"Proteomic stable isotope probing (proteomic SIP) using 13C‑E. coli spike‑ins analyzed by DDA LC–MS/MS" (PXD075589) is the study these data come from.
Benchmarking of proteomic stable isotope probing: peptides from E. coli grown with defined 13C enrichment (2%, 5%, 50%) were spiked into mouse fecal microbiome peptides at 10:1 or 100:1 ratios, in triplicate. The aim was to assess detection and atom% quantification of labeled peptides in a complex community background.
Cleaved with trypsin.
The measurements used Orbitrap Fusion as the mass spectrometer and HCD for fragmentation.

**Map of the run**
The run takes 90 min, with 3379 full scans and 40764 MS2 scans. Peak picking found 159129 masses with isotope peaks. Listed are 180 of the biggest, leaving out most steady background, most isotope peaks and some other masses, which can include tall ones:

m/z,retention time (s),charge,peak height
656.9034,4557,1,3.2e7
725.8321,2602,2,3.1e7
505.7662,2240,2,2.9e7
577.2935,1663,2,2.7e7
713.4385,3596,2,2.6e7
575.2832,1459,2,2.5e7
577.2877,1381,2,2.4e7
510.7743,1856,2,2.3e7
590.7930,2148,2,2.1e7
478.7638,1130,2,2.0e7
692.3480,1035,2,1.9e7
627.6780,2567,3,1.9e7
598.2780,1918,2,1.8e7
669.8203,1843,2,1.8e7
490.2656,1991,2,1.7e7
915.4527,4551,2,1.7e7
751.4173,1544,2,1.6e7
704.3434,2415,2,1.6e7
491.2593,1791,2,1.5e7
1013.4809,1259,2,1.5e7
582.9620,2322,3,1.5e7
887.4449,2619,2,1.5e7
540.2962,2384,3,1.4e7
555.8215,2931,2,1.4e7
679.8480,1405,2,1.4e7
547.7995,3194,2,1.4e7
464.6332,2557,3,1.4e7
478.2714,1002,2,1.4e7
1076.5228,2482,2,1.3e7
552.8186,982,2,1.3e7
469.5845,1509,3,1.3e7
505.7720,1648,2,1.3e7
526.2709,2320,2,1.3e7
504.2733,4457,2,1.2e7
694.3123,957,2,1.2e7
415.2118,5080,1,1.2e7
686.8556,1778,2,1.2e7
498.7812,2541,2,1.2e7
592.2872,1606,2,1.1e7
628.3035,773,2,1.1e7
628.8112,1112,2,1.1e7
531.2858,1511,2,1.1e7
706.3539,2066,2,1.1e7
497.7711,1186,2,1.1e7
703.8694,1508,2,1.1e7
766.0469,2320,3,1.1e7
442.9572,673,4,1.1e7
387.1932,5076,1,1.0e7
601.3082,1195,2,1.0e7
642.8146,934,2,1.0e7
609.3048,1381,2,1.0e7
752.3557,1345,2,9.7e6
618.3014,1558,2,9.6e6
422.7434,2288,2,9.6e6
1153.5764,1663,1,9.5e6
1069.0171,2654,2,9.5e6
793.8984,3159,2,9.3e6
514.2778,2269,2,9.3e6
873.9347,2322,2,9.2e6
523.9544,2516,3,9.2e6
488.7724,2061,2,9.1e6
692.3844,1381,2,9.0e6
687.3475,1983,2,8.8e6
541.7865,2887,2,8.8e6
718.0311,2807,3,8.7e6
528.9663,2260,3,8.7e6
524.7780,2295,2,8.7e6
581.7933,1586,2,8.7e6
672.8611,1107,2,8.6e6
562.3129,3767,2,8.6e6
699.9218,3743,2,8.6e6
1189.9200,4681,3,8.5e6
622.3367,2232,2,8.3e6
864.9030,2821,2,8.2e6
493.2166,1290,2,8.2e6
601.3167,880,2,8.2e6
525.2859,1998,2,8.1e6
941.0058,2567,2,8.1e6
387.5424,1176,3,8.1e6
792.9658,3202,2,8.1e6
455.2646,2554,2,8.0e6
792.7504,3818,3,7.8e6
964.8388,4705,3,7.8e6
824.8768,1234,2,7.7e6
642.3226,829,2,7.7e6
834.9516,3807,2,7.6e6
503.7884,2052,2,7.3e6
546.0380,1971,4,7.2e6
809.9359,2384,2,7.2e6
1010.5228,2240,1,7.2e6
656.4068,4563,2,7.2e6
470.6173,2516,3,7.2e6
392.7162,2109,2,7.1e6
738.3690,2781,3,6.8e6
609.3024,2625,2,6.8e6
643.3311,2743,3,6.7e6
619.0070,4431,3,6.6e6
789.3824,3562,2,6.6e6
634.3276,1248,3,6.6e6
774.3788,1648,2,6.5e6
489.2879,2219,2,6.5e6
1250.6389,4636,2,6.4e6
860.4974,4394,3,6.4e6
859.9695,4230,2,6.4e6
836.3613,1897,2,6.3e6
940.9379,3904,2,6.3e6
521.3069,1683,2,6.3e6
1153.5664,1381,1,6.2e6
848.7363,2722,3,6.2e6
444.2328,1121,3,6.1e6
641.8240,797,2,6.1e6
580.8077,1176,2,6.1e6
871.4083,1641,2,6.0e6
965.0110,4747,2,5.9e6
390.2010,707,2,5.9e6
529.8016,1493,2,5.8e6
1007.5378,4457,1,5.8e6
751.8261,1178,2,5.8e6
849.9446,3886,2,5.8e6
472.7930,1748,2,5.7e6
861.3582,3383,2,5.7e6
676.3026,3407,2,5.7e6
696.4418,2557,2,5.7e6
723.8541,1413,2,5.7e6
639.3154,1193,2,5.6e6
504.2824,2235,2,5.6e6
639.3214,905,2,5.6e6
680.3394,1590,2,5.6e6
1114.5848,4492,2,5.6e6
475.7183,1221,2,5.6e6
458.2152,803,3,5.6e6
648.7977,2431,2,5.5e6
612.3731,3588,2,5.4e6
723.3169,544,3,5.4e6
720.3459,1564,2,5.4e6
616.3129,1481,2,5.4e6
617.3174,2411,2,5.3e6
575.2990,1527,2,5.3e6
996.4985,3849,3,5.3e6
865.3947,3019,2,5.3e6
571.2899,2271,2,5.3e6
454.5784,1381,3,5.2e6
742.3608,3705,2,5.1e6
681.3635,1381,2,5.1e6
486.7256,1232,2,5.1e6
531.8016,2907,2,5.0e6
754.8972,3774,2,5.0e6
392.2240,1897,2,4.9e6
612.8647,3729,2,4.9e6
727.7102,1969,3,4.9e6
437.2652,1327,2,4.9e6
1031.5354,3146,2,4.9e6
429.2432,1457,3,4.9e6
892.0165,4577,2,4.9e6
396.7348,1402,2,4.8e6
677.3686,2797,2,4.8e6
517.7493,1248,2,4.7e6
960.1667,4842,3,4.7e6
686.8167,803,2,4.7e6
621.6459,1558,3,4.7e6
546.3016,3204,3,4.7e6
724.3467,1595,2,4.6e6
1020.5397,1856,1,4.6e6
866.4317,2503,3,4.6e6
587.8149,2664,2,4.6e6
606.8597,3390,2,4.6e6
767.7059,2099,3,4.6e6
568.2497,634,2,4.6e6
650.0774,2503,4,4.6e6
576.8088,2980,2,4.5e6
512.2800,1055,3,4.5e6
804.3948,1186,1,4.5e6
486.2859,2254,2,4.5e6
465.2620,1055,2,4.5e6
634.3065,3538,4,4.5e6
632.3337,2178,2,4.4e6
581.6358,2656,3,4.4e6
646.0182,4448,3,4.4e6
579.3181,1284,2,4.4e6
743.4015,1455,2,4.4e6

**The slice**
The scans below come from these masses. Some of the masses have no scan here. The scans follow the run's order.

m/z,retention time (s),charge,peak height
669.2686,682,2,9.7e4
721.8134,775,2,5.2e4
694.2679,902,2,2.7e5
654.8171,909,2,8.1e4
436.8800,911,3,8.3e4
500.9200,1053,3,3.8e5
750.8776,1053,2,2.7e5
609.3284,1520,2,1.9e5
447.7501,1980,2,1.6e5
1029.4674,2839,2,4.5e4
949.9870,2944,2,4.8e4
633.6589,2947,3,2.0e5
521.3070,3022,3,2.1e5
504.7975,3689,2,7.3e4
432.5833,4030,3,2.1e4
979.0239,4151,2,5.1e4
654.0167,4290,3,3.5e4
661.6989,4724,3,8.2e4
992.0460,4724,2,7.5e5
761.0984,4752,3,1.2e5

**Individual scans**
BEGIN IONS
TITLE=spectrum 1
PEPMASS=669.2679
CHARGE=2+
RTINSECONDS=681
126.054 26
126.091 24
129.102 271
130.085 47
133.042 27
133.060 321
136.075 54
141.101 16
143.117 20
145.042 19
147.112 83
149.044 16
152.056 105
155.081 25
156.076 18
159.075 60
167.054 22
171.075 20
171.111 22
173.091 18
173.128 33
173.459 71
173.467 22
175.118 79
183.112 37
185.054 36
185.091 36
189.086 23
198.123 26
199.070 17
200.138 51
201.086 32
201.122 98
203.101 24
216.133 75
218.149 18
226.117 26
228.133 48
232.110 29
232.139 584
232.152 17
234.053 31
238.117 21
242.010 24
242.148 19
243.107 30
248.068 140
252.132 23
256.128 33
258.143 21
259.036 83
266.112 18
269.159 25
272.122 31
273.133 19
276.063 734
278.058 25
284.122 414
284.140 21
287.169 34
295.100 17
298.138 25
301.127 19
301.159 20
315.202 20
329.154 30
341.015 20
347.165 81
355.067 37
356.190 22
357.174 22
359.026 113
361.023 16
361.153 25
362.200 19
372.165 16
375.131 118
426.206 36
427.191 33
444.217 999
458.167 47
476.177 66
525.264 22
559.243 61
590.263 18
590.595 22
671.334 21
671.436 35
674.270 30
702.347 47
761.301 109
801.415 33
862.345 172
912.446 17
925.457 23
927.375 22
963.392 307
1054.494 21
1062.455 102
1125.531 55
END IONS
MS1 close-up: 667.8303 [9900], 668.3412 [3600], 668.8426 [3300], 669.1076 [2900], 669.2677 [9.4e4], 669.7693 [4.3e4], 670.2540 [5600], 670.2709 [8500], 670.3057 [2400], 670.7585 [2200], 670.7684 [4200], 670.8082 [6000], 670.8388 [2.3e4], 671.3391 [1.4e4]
Sequence: DC[Carbamidomethyl]VTTSDDPN[Deamidated]GR
Confidence: confident
Peaks accounted for: 175.118 y1; 232.139 y2; 347.165 y3; 444.217 y4; 559.243 y5; 674.270 y6; 761.301 y7; 862.345 y8; 963.392 y9; 1062.455 y10; 276.063 b2; 375.131 b3; 476.177 b4; 329.154 y3-H2O; 426.206 y4-H2O; 427.191 y4-NH3; 458.167 b4-H2O; 248.068 a2; 171.075 internal TS-H2O; 173.128 internal VT-CO; 183.112 internal VT-H2O; 185.091 internal TT-H2O; 189.086 internal TS; 201.122 internal VT; 203.101 internal TT; 361.153 internal C[Carbamidomethyl]VT; 133.042 immonium C(cam)

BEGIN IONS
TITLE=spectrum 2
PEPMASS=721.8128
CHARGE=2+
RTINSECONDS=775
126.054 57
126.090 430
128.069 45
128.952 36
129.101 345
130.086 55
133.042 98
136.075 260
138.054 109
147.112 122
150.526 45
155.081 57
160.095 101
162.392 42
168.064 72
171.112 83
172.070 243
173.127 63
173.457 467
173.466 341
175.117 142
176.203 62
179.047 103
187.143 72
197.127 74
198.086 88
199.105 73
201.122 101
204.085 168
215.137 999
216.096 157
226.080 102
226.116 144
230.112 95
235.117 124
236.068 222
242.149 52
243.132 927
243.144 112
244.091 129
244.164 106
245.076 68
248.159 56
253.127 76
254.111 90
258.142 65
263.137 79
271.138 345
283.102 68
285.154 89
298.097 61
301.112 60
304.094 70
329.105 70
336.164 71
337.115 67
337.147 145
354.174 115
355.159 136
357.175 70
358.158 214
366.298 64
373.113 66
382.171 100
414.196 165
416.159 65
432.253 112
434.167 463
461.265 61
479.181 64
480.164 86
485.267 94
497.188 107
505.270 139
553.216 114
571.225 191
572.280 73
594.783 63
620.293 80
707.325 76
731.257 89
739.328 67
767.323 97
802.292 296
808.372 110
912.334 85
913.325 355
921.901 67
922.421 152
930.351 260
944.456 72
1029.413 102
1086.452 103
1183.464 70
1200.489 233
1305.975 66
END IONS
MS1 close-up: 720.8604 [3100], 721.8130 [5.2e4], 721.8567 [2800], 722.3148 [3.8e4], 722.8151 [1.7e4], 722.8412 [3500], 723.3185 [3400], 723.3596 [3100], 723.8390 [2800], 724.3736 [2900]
Sequence: IENGVQAC[Carbamidomethyl]HPTGC[Carbamidomethyl]
Confidence: confident
Peaks accounted for: 179.047 y1; 236.068 y2; 337.115 y3; 434.167 y4; 571.225 y5; 731.257 y6; 802.292 y7; 930.351 y8; 1029.413 y9; 1200.489 y11; 243.132 b2; 357.175 b3; 414.196 b4; 416.159 y4-H2O; 553.216 y5-H2O; 912.334 y8-H2O; 913.325 y8-NH3; 1183.464 y11-NH3; 215.137 a2; 271.138 internal NGV; 283.102 internal ENG-H2O; 285.154 internal GVQ; 301.112 internal ENG; 336.164 internal HPT; 497.188 internal QAC[Carbamidomethyl]H; 133.042 immonium C(cam)

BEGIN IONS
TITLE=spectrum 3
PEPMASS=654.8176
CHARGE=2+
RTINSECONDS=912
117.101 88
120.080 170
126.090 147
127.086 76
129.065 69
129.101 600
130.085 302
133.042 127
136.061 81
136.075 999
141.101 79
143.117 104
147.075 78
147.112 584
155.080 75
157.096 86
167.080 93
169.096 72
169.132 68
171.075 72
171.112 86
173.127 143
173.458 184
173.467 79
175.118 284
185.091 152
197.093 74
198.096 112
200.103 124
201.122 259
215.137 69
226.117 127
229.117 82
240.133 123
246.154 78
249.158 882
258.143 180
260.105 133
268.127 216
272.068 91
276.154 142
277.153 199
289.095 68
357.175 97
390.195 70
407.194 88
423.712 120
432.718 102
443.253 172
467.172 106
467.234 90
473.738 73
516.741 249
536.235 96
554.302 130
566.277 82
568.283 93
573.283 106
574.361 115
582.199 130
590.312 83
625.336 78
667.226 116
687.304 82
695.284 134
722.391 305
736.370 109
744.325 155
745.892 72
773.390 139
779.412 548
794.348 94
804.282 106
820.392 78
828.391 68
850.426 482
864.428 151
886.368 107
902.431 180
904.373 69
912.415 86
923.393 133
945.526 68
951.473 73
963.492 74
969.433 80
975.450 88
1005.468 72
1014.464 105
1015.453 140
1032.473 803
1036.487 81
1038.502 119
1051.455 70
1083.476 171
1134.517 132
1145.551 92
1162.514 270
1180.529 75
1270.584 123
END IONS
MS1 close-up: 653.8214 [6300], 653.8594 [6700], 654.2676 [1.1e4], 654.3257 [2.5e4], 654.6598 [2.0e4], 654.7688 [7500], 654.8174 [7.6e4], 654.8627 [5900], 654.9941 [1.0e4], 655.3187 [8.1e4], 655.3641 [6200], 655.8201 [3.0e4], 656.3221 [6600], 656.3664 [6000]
Sequence: YLGPARDEMEK
Confidence: confident
Peaks accounted for: 147.112 y1; 276.154 y2; 407.194 y3; 536.235 y4; 975.450 y8; 1032.473 y9; 516.741 y9++; 1145.551 y10; 573.283 y10++; 277.153 b2; 773.390 b7; 902.431 b8; 1162.514 b10; 129.101 y1-H2O; 130.085 y1-NH3; 258.143 y2-H2O; 1014.464 y9-H2O; 1015.453 b9-H2O; 249.158 a2; 1134.517 a10; 226.117 internal GPA; 136.075 immonium Y

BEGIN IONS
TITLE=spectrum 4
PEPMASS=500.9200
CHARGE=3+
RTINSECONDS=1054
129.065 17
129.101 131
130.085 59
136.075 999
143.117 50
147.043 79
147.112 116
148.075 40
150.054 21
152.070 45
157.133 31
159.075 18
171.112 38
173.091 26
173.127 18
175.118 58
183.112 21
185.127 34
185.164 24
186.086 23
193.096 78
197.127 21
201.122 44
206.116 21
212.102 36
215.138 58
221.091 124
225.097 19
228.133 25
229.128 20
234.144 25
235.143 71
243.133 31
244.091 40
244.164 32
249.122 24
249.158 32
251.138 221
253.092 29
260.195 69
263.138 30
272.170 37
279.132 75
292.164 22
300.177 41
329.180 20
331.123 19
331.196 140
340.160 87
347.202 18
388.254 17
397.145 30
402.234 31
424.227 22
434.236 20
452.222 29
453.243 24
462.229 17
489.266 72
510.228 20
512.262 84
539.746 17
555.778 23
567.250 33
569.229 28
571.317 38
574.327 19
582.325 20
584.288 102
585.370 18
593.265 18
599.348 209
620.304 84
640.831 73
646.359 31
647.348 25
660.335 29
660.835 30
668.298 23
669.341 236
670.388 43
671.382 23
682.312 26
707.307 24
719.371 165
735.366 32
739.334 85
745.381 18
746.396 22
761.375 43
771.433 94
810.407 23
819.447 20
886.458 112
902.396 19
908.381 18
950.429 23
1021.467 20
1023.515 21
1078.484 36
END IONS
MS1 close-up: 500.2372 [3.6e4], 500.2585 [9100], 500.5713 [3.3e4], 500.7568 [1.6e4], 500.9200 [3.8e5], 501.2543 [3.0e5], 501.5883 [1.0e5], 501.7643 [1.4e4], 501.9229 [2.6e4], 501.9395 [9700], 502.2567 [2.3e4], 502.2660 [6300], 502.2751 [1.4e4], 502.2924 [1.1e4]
Sequence: YGLGSHDTAPNQIK
Confidence: confident
Peaks accounted for: 147.112 y1; 260.195 y2; 388.254 y3; 599.348 y5; 300.177 y5++; 670.388 y6; 771.433 y7; 886.458 y8; 1023.515 y9; 512.262 y9++; 555.778 y10++; 584.288 y11++; 640.831 y12++; 669.341 y13++; 221.091 b2; 902.396 b9; 129.101 y1-H2O; 130.085 y1-NH3; 582.325 y5-NH3; 660.335 y13-H2O++; 193.096 a2; 143.117 internal GL-CO; 171.112 internal GL; 173.091 internal TA; 212.102 internal PN; 225.097 internal SH; 228.133 internal GLG; 253.092 internal HD; 340.160 internal PNQ; 397.145 internal GSHD; 453.243 internal PNQI; 136.075 immonium Y; 660.835 y13-H2O++ M+1

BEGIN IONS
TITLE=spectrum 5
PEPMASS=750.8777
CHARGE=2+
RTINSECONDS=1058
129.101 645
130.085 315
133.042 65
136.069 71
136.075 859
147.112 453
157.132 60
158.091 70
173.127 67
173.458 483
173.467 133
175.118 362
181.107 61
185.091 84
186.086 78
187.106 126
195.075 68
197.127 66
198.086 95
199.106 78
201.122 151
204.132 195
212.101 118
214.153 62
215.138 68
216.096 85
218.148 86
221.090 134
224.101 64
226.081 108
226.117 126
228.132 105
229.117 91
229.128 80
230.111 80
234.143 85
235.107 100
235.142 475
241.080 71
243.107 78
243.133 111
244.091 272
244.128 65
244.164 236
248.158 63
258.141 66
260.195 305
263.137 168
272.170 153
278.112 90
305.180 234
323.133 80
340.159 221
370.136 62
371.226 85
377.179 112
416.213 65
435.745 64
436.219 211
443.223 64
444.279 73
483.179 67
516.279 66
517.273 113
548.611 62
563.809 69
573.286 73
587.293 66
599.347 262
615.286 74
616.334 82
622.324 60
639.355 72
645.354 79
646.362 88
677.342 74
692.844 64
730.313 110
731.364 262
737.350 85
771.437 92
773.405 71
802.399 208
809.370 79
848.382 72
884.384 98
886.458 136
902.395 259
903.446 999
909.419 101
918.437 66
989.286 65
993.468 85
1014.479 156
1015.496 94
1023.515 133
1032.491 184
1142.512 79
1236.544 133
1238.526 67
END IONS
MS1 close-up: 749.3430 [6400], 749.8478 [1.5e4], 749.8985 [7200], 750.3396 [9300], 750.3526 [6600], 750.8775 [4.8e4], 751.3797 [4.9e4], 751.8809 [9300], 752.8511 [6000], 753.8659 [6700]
Same neutral mass as scan 4, at another charge and at about the same time. The peaks in common include scan 4's b2, b9, y1, y2, y5, y7, y8 and y9.
Sequence: YGLGSHDTAPNQIK
Confidence: confident
Peaks accounted for: 147.112 y1; 260.195 y2; 599.347 y5; 771.437 y7; 886.458 y8; 1023.515 y9; 221.090 b2; 615.286 b6; 730.313 b7; 902.395 b9; 129.101 y1-H2O; 130.085 y1-NH3; 371.226 y3-NH3; 884.384 b9-H2O; 587.293 a6; 228.132 internal GLG; 258.141 internal LGS; 340.159 internal PNQ; 136.075 immonium Y

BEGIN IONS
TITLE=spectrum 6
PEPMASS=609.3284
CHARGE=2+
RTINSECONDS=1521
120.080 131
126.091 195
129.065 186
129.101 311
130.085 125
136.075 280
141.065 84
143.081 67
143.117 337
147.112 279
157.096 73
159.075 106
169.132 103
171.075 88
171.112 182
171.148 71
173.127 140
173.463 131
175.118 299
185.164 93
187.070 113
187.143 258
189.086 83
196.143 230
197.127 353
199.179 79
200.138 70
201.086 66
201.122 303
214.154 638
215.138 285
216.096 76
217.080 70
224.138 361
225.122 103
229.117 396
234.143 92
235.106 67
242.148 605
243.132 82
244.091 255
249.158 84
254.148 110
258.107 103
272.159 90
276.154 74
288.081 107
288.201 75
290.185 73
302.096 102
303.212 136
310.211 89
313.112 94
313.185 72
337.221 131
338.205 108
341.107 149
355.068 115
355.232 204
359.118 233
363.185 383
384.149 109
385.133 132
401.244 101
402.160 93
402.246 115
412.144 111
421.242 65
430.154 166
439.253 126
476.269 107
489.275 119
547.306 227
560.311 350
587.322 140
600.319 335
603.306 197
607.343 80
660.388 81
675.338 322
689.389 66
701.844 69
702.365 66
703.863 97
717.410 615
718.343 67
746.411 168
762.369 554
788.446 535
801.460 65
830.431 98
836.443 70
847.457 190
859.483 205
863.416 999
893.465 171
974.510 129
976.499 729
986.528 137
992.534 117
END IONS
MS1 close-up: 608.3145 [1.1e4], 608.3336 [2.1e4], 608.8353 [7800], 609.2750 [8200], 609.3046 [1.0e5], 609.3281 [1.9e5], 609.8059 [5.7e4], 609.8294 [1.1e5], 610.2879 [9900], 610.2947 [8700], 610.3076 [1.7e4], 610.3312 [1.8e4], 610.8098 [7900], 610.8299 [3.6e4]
Sequence: QLITSDASNIR
Confidence: confident
Peaks accounted for: 175.118 y1; 288.201 y2; 402.246 y3; 489.275 y4; 560.311 y5; 675.338 y6; 762.369 y7; 863.416 y8; 976.499 y9; 242.148 b2; 355.232 b3; 224.138 b2-H2O; 225.122 b2-NH3; 337.221 b3-H2O; 338.205 b3-NH3; 439.253 b4-NH3; 214.154 a2; 600.319 precursor-H2O++

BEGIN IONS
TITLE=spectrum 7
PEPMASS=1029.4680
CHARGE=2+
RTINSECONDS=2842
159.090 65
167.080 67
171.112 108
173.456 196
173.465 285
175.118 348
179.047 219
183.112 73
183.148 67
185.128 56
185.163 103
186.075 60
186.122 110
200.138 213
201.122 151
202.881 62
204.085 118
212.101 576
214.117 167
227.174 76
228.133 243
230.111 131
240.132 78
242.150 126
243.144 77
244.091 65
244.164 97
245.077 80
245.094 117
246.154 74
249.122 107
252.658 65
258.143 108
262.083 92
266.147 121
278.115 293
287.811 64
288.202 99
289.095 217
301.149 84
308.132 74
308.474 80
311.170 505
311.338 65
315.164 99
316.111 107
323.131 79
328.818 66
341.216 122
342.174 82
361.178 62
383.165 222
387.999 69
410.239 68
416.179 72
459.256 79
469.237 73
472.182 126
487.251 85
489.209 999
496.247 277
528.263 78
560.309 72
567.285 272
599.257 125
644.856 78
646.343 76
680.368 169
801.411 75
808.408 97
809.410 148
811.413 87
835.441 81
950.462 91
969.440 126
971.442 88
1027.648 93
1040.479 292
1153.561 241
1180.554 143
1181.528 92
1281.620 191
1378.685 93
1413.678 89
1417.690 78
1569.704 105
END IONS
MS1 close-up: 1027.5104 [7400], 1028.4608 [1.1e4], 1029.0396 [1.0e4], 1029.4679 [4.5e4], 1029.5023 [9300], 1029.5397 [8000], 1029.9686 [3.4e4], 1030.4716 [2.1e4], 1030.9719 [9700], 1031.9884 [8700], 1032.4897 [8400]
Sequence: SASHIALEC[Carbamidomethyl]ALQC[Carbamidomethyl]QPNVC[Carbamidomethyl]
Confidence: confident
Peaks accounted for: 179.047 y1; 278.115 y2; 489.209 y4; 383.165 b4; 496.247 b5; 567.285 b6; 680.368 b7; 809.410 b8; 969.440 b9; 1040.479 b10; 1153.561 b11; 1281.620 b12; 1569.704 b14; 472.182 y4-NH3; 311.170 internal PNV

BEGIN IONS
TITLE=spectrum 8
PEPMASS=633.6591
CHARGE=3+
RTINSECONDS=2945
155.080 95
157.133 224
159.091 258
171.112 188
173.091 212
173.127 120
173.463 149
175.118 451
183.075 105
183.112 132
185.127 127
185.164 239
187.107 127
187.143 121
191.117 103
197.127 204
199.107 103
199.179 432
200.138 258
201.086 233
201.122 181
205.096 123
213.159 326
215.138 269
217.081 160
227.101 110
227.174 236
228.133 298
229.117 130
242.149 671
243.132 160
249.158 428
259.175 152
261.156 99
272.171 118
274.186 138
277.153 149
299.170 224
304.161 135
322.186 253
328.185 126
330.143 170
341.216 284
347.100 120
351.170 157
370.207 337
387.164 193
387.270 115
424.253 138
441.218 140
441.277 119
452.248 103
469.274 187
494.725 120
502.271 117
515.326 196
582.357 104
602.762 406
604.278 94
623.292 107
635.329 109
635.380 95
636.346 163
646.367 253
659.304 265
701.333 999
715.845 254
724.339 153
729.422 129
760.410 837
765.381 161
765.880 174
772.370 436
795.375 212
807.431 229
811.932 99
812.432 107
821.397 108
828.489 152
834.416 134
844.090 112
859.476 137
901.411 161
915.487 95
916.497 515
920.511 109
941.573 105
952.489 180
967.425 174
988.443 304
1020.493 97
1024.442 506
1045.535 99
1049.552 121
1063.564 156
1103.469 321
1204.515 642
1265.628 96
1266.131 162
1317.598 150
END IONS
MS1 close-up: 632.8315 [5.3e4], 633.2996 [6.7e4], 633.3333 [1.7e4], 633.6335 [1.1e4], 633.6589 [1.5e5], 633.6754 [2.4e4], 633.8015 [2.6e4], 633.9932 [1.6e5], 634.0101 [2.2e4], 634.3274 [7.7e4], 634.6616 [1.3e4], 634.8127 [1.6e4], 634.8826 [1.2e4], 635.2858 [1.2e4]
Sequence: AGLQVLITDSEAPYHER
Confidence: confident
Peaks accounted for: 175.118 y1; 304.161 y2; 441.218 y3; 604.278 y4; 701.333 y5; 351.170 y5++; 772.370 y6; 901.411 y7; 988.443 y8; 494.725 y8++; 1103.469 y9; 1204.515 y10; 602.762 y10++; 1317.598 y11; 659.304 y11++; 715.845 y12++; 765.381 y13++; 242.149 b3; 370.207 b4; 469.274 b5; 582.357 b6; 452.248 b5-NH3; 441.277 a5; 299.170 internal GLQ; 341.216 internal LQV; 765.880 y13++ M+1
Probable second peptide in the scan: EAFGVNMQIVR (2+), giving 201.086 b2; 274.186 y2; 387.270 y3; 515.326 y4; 646.367 y5; 760.410 y6; 859.476 y7; 916.497 y8; 1063.564 y9

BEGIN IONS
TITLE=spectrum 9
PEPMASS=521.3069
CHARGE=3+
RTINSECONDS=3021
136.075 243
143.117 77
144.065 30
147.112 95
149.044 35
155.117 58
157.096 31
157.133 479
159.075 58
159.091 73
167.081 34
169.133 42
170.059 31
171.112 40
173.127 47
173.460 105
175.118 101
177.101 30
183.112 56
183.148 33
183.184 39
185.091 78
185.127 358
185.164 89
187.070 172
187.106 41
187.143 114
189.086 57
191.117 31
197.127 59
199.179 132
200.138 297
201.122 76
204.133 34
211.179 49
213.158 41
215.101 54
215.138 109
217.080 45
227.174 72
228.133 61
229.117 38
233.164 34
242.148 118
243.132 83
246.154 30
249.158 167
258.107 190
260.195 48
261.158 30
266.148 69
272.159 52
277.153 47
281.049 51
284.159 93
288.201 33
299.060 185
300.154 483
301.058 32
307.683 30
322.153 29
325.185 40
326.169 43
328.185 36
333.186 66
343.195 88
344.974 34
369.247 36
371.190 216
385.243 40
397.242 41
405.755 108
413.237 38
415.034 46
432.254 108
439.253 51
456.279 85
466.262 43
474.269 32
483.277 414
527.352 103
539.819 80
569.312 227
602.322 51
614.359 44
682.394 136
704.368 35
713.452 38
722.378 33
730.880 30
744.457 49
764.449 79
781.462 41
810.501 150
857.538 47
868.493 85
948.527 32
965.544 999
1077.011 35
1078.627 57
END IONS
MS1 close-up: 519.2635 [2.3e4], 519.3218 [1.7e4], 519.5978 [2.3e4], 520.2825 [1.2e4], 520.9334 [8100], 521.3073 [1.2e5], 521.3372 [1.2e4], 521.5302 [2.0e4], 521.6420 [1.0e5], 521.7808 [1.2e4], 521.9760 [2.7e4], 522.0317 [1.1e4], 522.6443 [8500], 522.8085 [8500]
Sequence: IAGELLPSVIHVSAR
Confidence: leaning
Peaks accounted for: 175.118 y1; 246.154 y2; 333.186 y3; 432.254 y4; 569.312 y5; 682.394 y6; 781.462 y7; 868.493 y8; 965.544 y9; 483.277 y9++; 1078.627 y10; 539.819 y10++; 185.127 b2; 242.148 b3; 371.190 b4; 948.527 y9-NH3; 474.269 y9-H2O++; 466.262 b5-H2O; 157.133 a2; 343.195 a4; 258.107 internal AGE; 266.148 internal PSV-H2O; 284.159 internal PSV; 300.154 internal GEL; 397.242 internal LPSV; 413.237 internal GELL

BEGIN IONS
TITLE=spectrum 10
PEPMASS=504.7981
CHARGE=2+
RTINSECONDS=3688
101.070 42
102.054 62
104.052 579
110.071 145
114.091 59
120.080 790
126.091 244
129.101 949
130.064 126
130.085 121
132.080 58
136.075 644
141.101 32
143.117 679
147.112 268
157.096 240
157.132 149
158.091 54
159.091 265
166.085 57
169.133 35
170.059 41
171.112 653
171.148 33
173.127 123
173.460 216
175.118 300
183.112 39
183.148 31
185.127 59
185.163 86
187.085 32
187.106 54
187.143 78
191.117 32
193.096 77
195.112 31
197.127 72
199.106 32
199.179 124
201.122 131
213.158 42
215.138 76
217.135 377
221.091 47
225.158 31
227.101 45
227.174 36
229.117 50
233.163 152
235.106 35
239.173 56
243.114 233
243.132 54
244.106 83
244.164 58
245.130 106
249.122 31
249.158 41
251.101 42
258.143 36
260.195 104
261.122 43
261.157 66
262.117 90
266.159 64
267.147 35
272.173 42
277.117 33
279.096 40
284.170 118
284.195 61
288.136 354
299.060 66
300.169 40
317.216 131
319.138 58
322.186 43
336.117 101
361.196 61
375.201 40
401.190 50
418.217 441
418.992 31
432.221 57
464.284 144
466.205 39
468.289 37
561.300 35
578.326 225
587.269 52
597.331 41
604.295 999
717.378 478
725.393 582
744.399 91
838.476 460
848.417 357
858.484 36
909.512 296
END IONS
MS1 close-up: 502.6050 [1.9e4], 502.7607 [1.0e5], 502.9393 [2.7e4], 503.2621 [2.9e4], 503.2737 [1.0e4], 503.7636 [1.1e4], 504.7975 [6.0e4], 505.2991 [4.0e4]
Sequence: VAIFNFGLK
Confidence: confident
Peaks accounted for: 147.112 y1; 260.195 y2; 317.216 y3; 464.284 y4; 578.326 y5; 725.393 y6; 838.476 y7; 909.512 y8; 171.112 b2; 284.195 b3; 129.101 y1-H2O; 130.085 y1-NH3; 561.300 y5-NH3; 143.117 a2; 319.138 internal NFG; 375.201 internal IFN; 432.221 internal NFGL; 466.205 internal FNFG; 120.080 immonium F

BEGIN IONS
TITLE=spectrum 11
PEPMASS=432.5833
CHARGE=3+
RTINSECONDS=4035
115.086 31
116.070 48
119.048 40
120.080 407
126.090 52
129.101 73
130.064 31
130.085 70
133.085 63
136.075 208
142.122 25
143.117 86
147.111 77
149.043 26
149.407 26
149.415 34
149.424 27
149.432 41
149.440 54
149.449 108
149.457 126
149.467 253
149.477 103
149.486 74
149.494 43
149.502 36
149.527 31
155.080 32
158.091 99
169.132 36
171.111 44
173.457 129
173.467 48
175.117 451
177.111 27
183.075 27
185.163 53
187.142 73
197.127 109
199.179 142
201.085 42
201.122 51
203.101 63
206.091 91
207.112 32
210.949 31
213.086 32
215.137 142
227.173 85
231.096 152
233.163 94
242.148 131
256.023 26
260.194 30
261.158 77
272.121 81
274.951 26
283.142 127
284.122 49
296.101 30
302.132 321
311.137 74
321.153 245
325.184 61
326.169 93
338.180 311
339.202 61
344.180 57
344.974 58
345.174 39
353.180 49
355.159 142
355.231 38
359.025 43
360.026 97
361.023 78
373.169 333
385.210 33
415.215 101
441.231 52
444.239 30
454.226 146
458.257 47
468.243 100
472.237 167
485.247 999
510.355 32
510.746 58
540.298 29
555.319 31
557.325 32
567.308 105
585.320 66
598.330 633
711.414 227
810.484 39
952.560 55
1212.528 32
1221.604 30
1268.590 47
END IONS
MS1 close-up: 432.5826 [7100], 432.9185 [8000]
Sequence: ITEAAVLLFYR
Confidence: confident
Peaks accounted for: 175.117 y1; 338.180 y2; 485.247 y3; 598.330 y4; 711.414 y5; 810.484 y6; 952.560 y8; 215.137 b2; 344.180 b3; 415.215 b4; 585.320 b6; 158.091 y1-NH3; 321.153 y2-NH3; 197.127 b2-H2O; 326.169 b3-H2O; 468.243 b5-H2O; 567.308 b6-H2O; 187.142 a2; 557.325 a6; 143.117 internal AV-CO; 171.111 internal AV; 183.075 internal EA-H2O; 199.179 internal LL-CO; 201.085 internal EA; 203.101 internal TE-CO; 213.086 internal TE-H2O; 227.173 internal LL; 231.096 internal TE; 233.163 internal LF-CO; 242.148 internal AAV; 261.158 internal LF; 272.121 internal EAA; 283.142 internal FY-CO; 284.122 internal TEA-H2O; 302.132 internal TEA; 311.137 internal FY; 355.231 internal AAVL; 373.169 internal TEAA; 120.080 immonium F; 136.075 immonium Y

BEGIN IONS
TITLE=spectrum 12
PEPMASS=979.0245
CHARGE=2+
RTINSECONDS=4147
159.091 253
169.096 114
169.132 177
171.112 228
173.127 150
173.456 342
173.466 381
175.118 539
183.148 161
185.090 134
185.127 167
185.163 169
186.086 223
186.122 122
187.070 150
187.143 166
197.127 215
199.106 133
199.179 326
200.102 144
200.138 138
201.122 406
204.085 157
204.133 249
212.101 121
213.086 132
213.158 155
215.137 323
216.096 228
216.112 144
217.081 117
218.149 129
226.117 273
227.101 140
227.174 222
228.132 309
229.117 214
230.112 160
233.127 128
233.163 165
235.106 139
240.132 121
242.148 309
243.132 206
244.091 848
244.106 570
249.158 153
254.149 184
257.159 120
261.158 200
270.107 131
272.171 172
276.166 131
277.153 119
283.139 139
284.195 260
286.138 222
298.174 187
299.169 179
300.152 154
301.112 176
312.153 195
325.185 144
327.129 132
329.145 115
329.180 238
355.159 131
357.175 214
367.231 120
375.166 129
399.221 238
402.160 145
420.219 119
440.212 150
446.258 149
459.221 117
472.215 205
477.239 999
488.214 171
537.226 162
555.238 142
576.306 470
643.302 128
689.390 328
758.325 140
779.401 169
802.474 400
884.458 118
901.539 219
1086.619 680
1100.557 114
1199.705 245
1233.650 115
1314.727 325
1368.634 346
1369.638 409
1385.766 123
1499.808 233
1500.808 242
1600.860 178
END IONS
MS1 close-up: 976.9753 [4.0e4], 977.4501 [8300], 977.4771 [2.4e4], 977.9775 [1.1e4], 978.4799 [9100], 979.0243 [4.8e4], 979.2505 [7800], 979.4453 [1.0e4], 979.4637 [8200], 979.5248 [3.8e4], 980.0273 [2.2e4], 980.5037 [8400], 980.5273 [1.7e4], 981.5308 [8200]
Sequence: DAGITNADLGQVLLVGGSTR
Confidence: confident
Peaks accounted for: 175.118 y1; 276.166 y2; 420.219 y4; 477.239 y5; 576.306 y6; 689.390 y7; 802.474 y8; 901.539 y9; 1086.619 y11; 1199.705 y12; 1314.727 y13; 1385.766 y14; 1499.808 y15; 1600.860 y16; 187.070 b2; 244.091 b3; 357.175 b4; 643.302 b7; 758.325 b8; 440.212 b5-H2O; 555.238 b6-NH3; 216.096 a3; 329.180 a4; 242.148 internal AGI; 286.138 internal DLG; 299.169 internal LGQ; 300.152 internal ADL; 301.112 internal NAD; 402.160 internal TNAD; 1500.808 y15 M+1

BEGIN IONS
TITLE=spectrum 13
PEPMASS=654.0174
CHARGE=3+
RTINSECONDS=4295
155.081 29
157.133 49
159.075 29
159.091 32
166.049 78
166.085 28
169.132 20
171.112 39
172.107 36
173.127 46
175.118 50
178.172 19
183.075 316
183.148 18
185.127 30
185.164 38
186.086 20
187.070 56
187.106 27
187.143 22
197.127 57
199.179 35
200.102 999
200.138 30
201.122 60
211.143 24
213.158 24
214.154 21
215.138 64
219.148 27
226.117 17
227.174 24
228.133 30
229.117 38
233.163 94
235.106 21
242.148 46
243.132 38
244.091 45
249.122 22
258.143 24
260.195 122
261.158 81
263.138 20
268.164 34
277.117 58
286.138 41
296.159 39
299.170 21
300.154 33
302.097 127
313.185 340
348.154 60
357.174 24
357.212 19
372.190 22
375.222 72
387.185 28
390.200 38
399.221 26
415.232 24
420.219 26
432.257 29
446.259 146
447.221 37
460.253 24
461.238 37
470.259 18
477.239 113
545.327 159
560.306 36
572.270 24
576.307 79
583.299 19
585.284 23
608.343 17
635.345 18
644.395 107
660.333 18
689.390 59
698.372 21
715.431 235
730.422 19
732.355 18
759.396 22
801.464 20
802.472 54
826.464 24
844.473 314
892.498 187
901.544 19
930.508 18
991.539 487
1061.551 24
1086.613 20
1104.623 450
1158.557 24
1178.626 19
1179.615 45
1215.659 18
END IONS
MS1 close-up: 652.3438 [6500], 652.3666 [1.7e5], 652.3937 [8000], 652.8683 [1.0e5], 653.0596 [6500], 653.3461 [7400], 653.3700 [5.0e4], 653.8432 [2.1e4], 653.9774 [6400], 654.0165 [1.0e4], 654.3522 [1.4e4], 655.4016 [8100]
Sequence: DAGITNADLGQVLLVGGSTR selected as M+3
Confidence: tentative
Other possibilities: DAGITN[Deamidated]ADLGQVLLVGGSTR selected as M+2 [doubtful]; DAGITNADLGQ[Deamidated]VLLVGGSTR selected as M+2 [doubtful]
Deamidation and a 13C precursor both add about 1 Da.
Peaks accounted for (first sequence): 175.118 y1; 420.219 y4; 477.239 y5; 576.307 y6; 689.390 y7; 802.472 y8; 901.544 y9; 1086.613 y11; 187.070 b2; 244.091 b3; 357.174 b4; 572.270 b6; 159.075 a2

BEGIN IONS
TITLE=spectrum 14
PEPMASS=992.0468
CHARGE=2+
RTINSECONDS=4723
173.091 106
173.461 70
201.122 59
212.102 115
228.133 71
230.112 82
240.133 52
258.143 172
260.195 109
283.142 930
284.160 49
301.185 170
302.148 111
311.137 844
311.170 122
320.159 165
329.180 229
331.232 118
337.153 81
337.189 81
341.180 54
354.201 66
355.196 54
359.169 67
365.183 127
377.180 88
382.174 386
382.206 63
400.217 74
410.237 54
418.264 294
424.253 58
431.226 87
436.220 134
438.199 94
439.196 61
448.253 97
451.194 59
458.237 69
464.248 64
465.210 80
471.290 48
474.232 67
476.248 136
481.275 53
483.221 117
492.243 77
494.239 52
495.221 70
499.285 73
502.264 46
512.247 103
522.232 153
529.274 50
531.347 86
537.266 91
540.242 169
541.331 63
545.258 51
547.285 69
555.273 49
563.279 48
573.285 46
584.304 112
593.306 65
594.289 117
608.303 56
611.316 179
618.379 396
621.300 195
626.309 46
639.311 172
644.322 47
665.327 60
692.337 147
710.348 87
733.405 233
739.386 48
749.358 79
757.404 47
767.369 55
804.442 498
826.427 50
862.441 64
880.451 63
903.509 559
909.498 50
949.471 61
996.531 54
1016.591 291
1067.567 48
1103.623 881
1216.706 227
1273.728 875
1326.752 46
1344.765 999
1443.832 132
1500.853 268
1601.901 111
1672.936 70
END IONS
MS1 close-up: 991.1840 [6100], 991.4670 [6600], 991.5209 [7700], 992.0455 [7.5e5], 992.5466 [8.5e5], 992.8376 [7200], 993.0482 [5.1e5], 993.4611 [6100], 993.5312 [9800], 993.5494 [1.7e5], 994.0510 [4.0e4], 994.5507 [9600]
Sequence: YFATGIAGLSVVADSLSAIK
Confidence: leaning
Other possibilities: YFATGIGALSVVADSLSAIK [doubtful]
The peaks leave doubt about the order of one residue pair.
Peaks accounted for (first sequence): 260.195 y2; 331.232 y3; 418.264 y4; 531.347 y5; 618.379 y6; 733.405 y7; 804.442 y8; 903.509 y9; 1443.832 y15; 1500.853 y16; 1601.901 y17; 1672.936 y18; 311.137 b2; 382.174 b3; 483.221 b4; 540.242 b5; 465.210 b4-H2O; 522.232 b5-H2O; 283.142 a2; 512.247 a5; 212.102 internal ATG-H2O; 230.112 internal ATG; 240.133 internal GLS-H2O; 258.143 internal GLS; 302.148 internal FAT-H2O; 320.159 internal FAT; 329.180 internal AGLS; 377.180 internal FATG

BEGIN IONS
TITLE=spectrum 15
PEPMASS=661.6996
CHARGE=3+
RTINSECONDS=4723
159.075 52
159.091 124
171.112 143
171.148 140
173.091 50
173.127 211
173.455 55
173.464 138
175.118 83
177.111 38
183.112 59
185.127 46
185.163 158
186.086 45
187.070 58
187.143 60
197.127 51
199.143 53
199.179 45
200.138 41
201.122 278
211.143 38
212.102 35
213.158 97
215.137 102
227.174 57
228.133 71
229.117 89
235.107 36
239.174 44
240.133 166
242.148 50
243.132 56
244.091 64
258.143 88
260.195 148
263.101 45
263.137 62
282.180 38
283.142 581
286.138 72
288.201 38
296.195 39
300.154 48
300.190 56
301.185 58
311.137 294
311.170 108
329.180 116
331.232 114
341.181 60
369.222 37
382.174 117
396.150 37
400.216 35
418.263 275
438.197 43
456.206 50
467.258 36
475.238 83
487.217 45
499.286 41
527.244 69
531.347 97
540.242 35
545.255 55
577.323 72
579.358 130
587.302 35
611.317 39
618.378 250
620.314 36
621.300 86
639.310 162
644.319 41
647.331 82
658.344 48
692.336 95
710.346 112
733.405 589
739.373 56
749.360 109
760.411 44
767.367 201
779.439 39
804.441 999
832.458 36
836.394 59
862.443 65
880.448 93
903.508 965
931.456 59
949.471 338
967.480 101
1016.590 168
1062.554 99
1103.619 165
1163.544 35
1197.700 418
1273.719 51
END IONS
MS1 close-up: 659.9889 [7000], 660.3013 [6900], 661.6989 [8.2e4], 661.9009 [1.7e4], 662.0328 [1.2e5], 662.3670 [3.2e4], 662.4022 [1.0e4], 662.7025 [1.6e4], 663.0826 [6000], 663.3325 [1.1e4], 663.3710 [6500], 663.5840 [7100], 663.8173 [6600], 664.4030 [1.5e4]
Sequence: YFATGIAGLSVVADSLSAIK
Confidence: confident
Peaks accounted for: 260.195 y2; 331.232 y3; 418.263 y4; 531.347 y5; 618.378 y6; 733.405 y7; 804.441 y8; 903.508 y9; 311.137 b2; 382.174 b3; 540.242 b5; 201.122 y4-NH3++; 1062.554 b11-H2O; 283.142 a2; 159.075 internal TG; 171.112 internal GI; 171.148 internal VV-CO; 173.091 internal AT; 185.127 internal IA; 187.070 internal AD; 199.143 internal VV; 240.133 internal GLS-H2O; 242.148 internal GIA; 258.143 internal GLS; 282.180 internal LSV-H2O; 286.138 internal VAD; 300.190 internal LSV; 329.180 internal AGLS

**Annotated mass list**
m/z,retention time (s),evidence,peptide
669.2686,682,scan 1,DC[Carbamidomethyl]VTTSDDPN[Deamidated]GR
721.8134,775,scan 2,IENGVQAC[Carbamidomethyl]HPTGC[Carbamidomethyl]
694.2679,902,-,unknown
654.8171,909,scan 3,YLGPARDEMEK
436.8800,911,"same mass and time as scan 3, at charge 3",YLGPARDEMEK
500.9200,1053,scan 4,YGLGSHDTAPNQIK
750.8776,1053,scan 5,YGLGSHDTAPNQIK
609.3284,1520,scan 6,QLITSDASNIR
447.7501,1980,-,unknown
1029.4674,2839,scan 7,SASHIALEC[Carbamidomethyl]ALQC[Carbamidomethyl]QPNVC[Carbamidomethyl]
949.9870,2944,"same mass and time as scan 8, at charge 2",AGLQVLITDSEAPYHER
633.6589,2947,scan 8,AGLQVLITDSEAPYHER
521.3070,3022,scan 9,IAGELLPSVIHVSAR (uncertain)
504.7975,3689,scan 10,VAIFNFGLK
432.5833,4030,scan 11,ITEAAVLLFYR
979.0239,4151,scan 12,DAGITNADLGQVLLVGGSTR
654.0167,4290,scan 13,DAGITNADLGQVLLVGGSTR selected as M+3 (uncertain)
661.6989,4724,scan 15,YFATGIAGLSVVADSLSAIK
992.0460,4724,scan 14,YFATGIAGLSVVADSLSAIK (uncertain)
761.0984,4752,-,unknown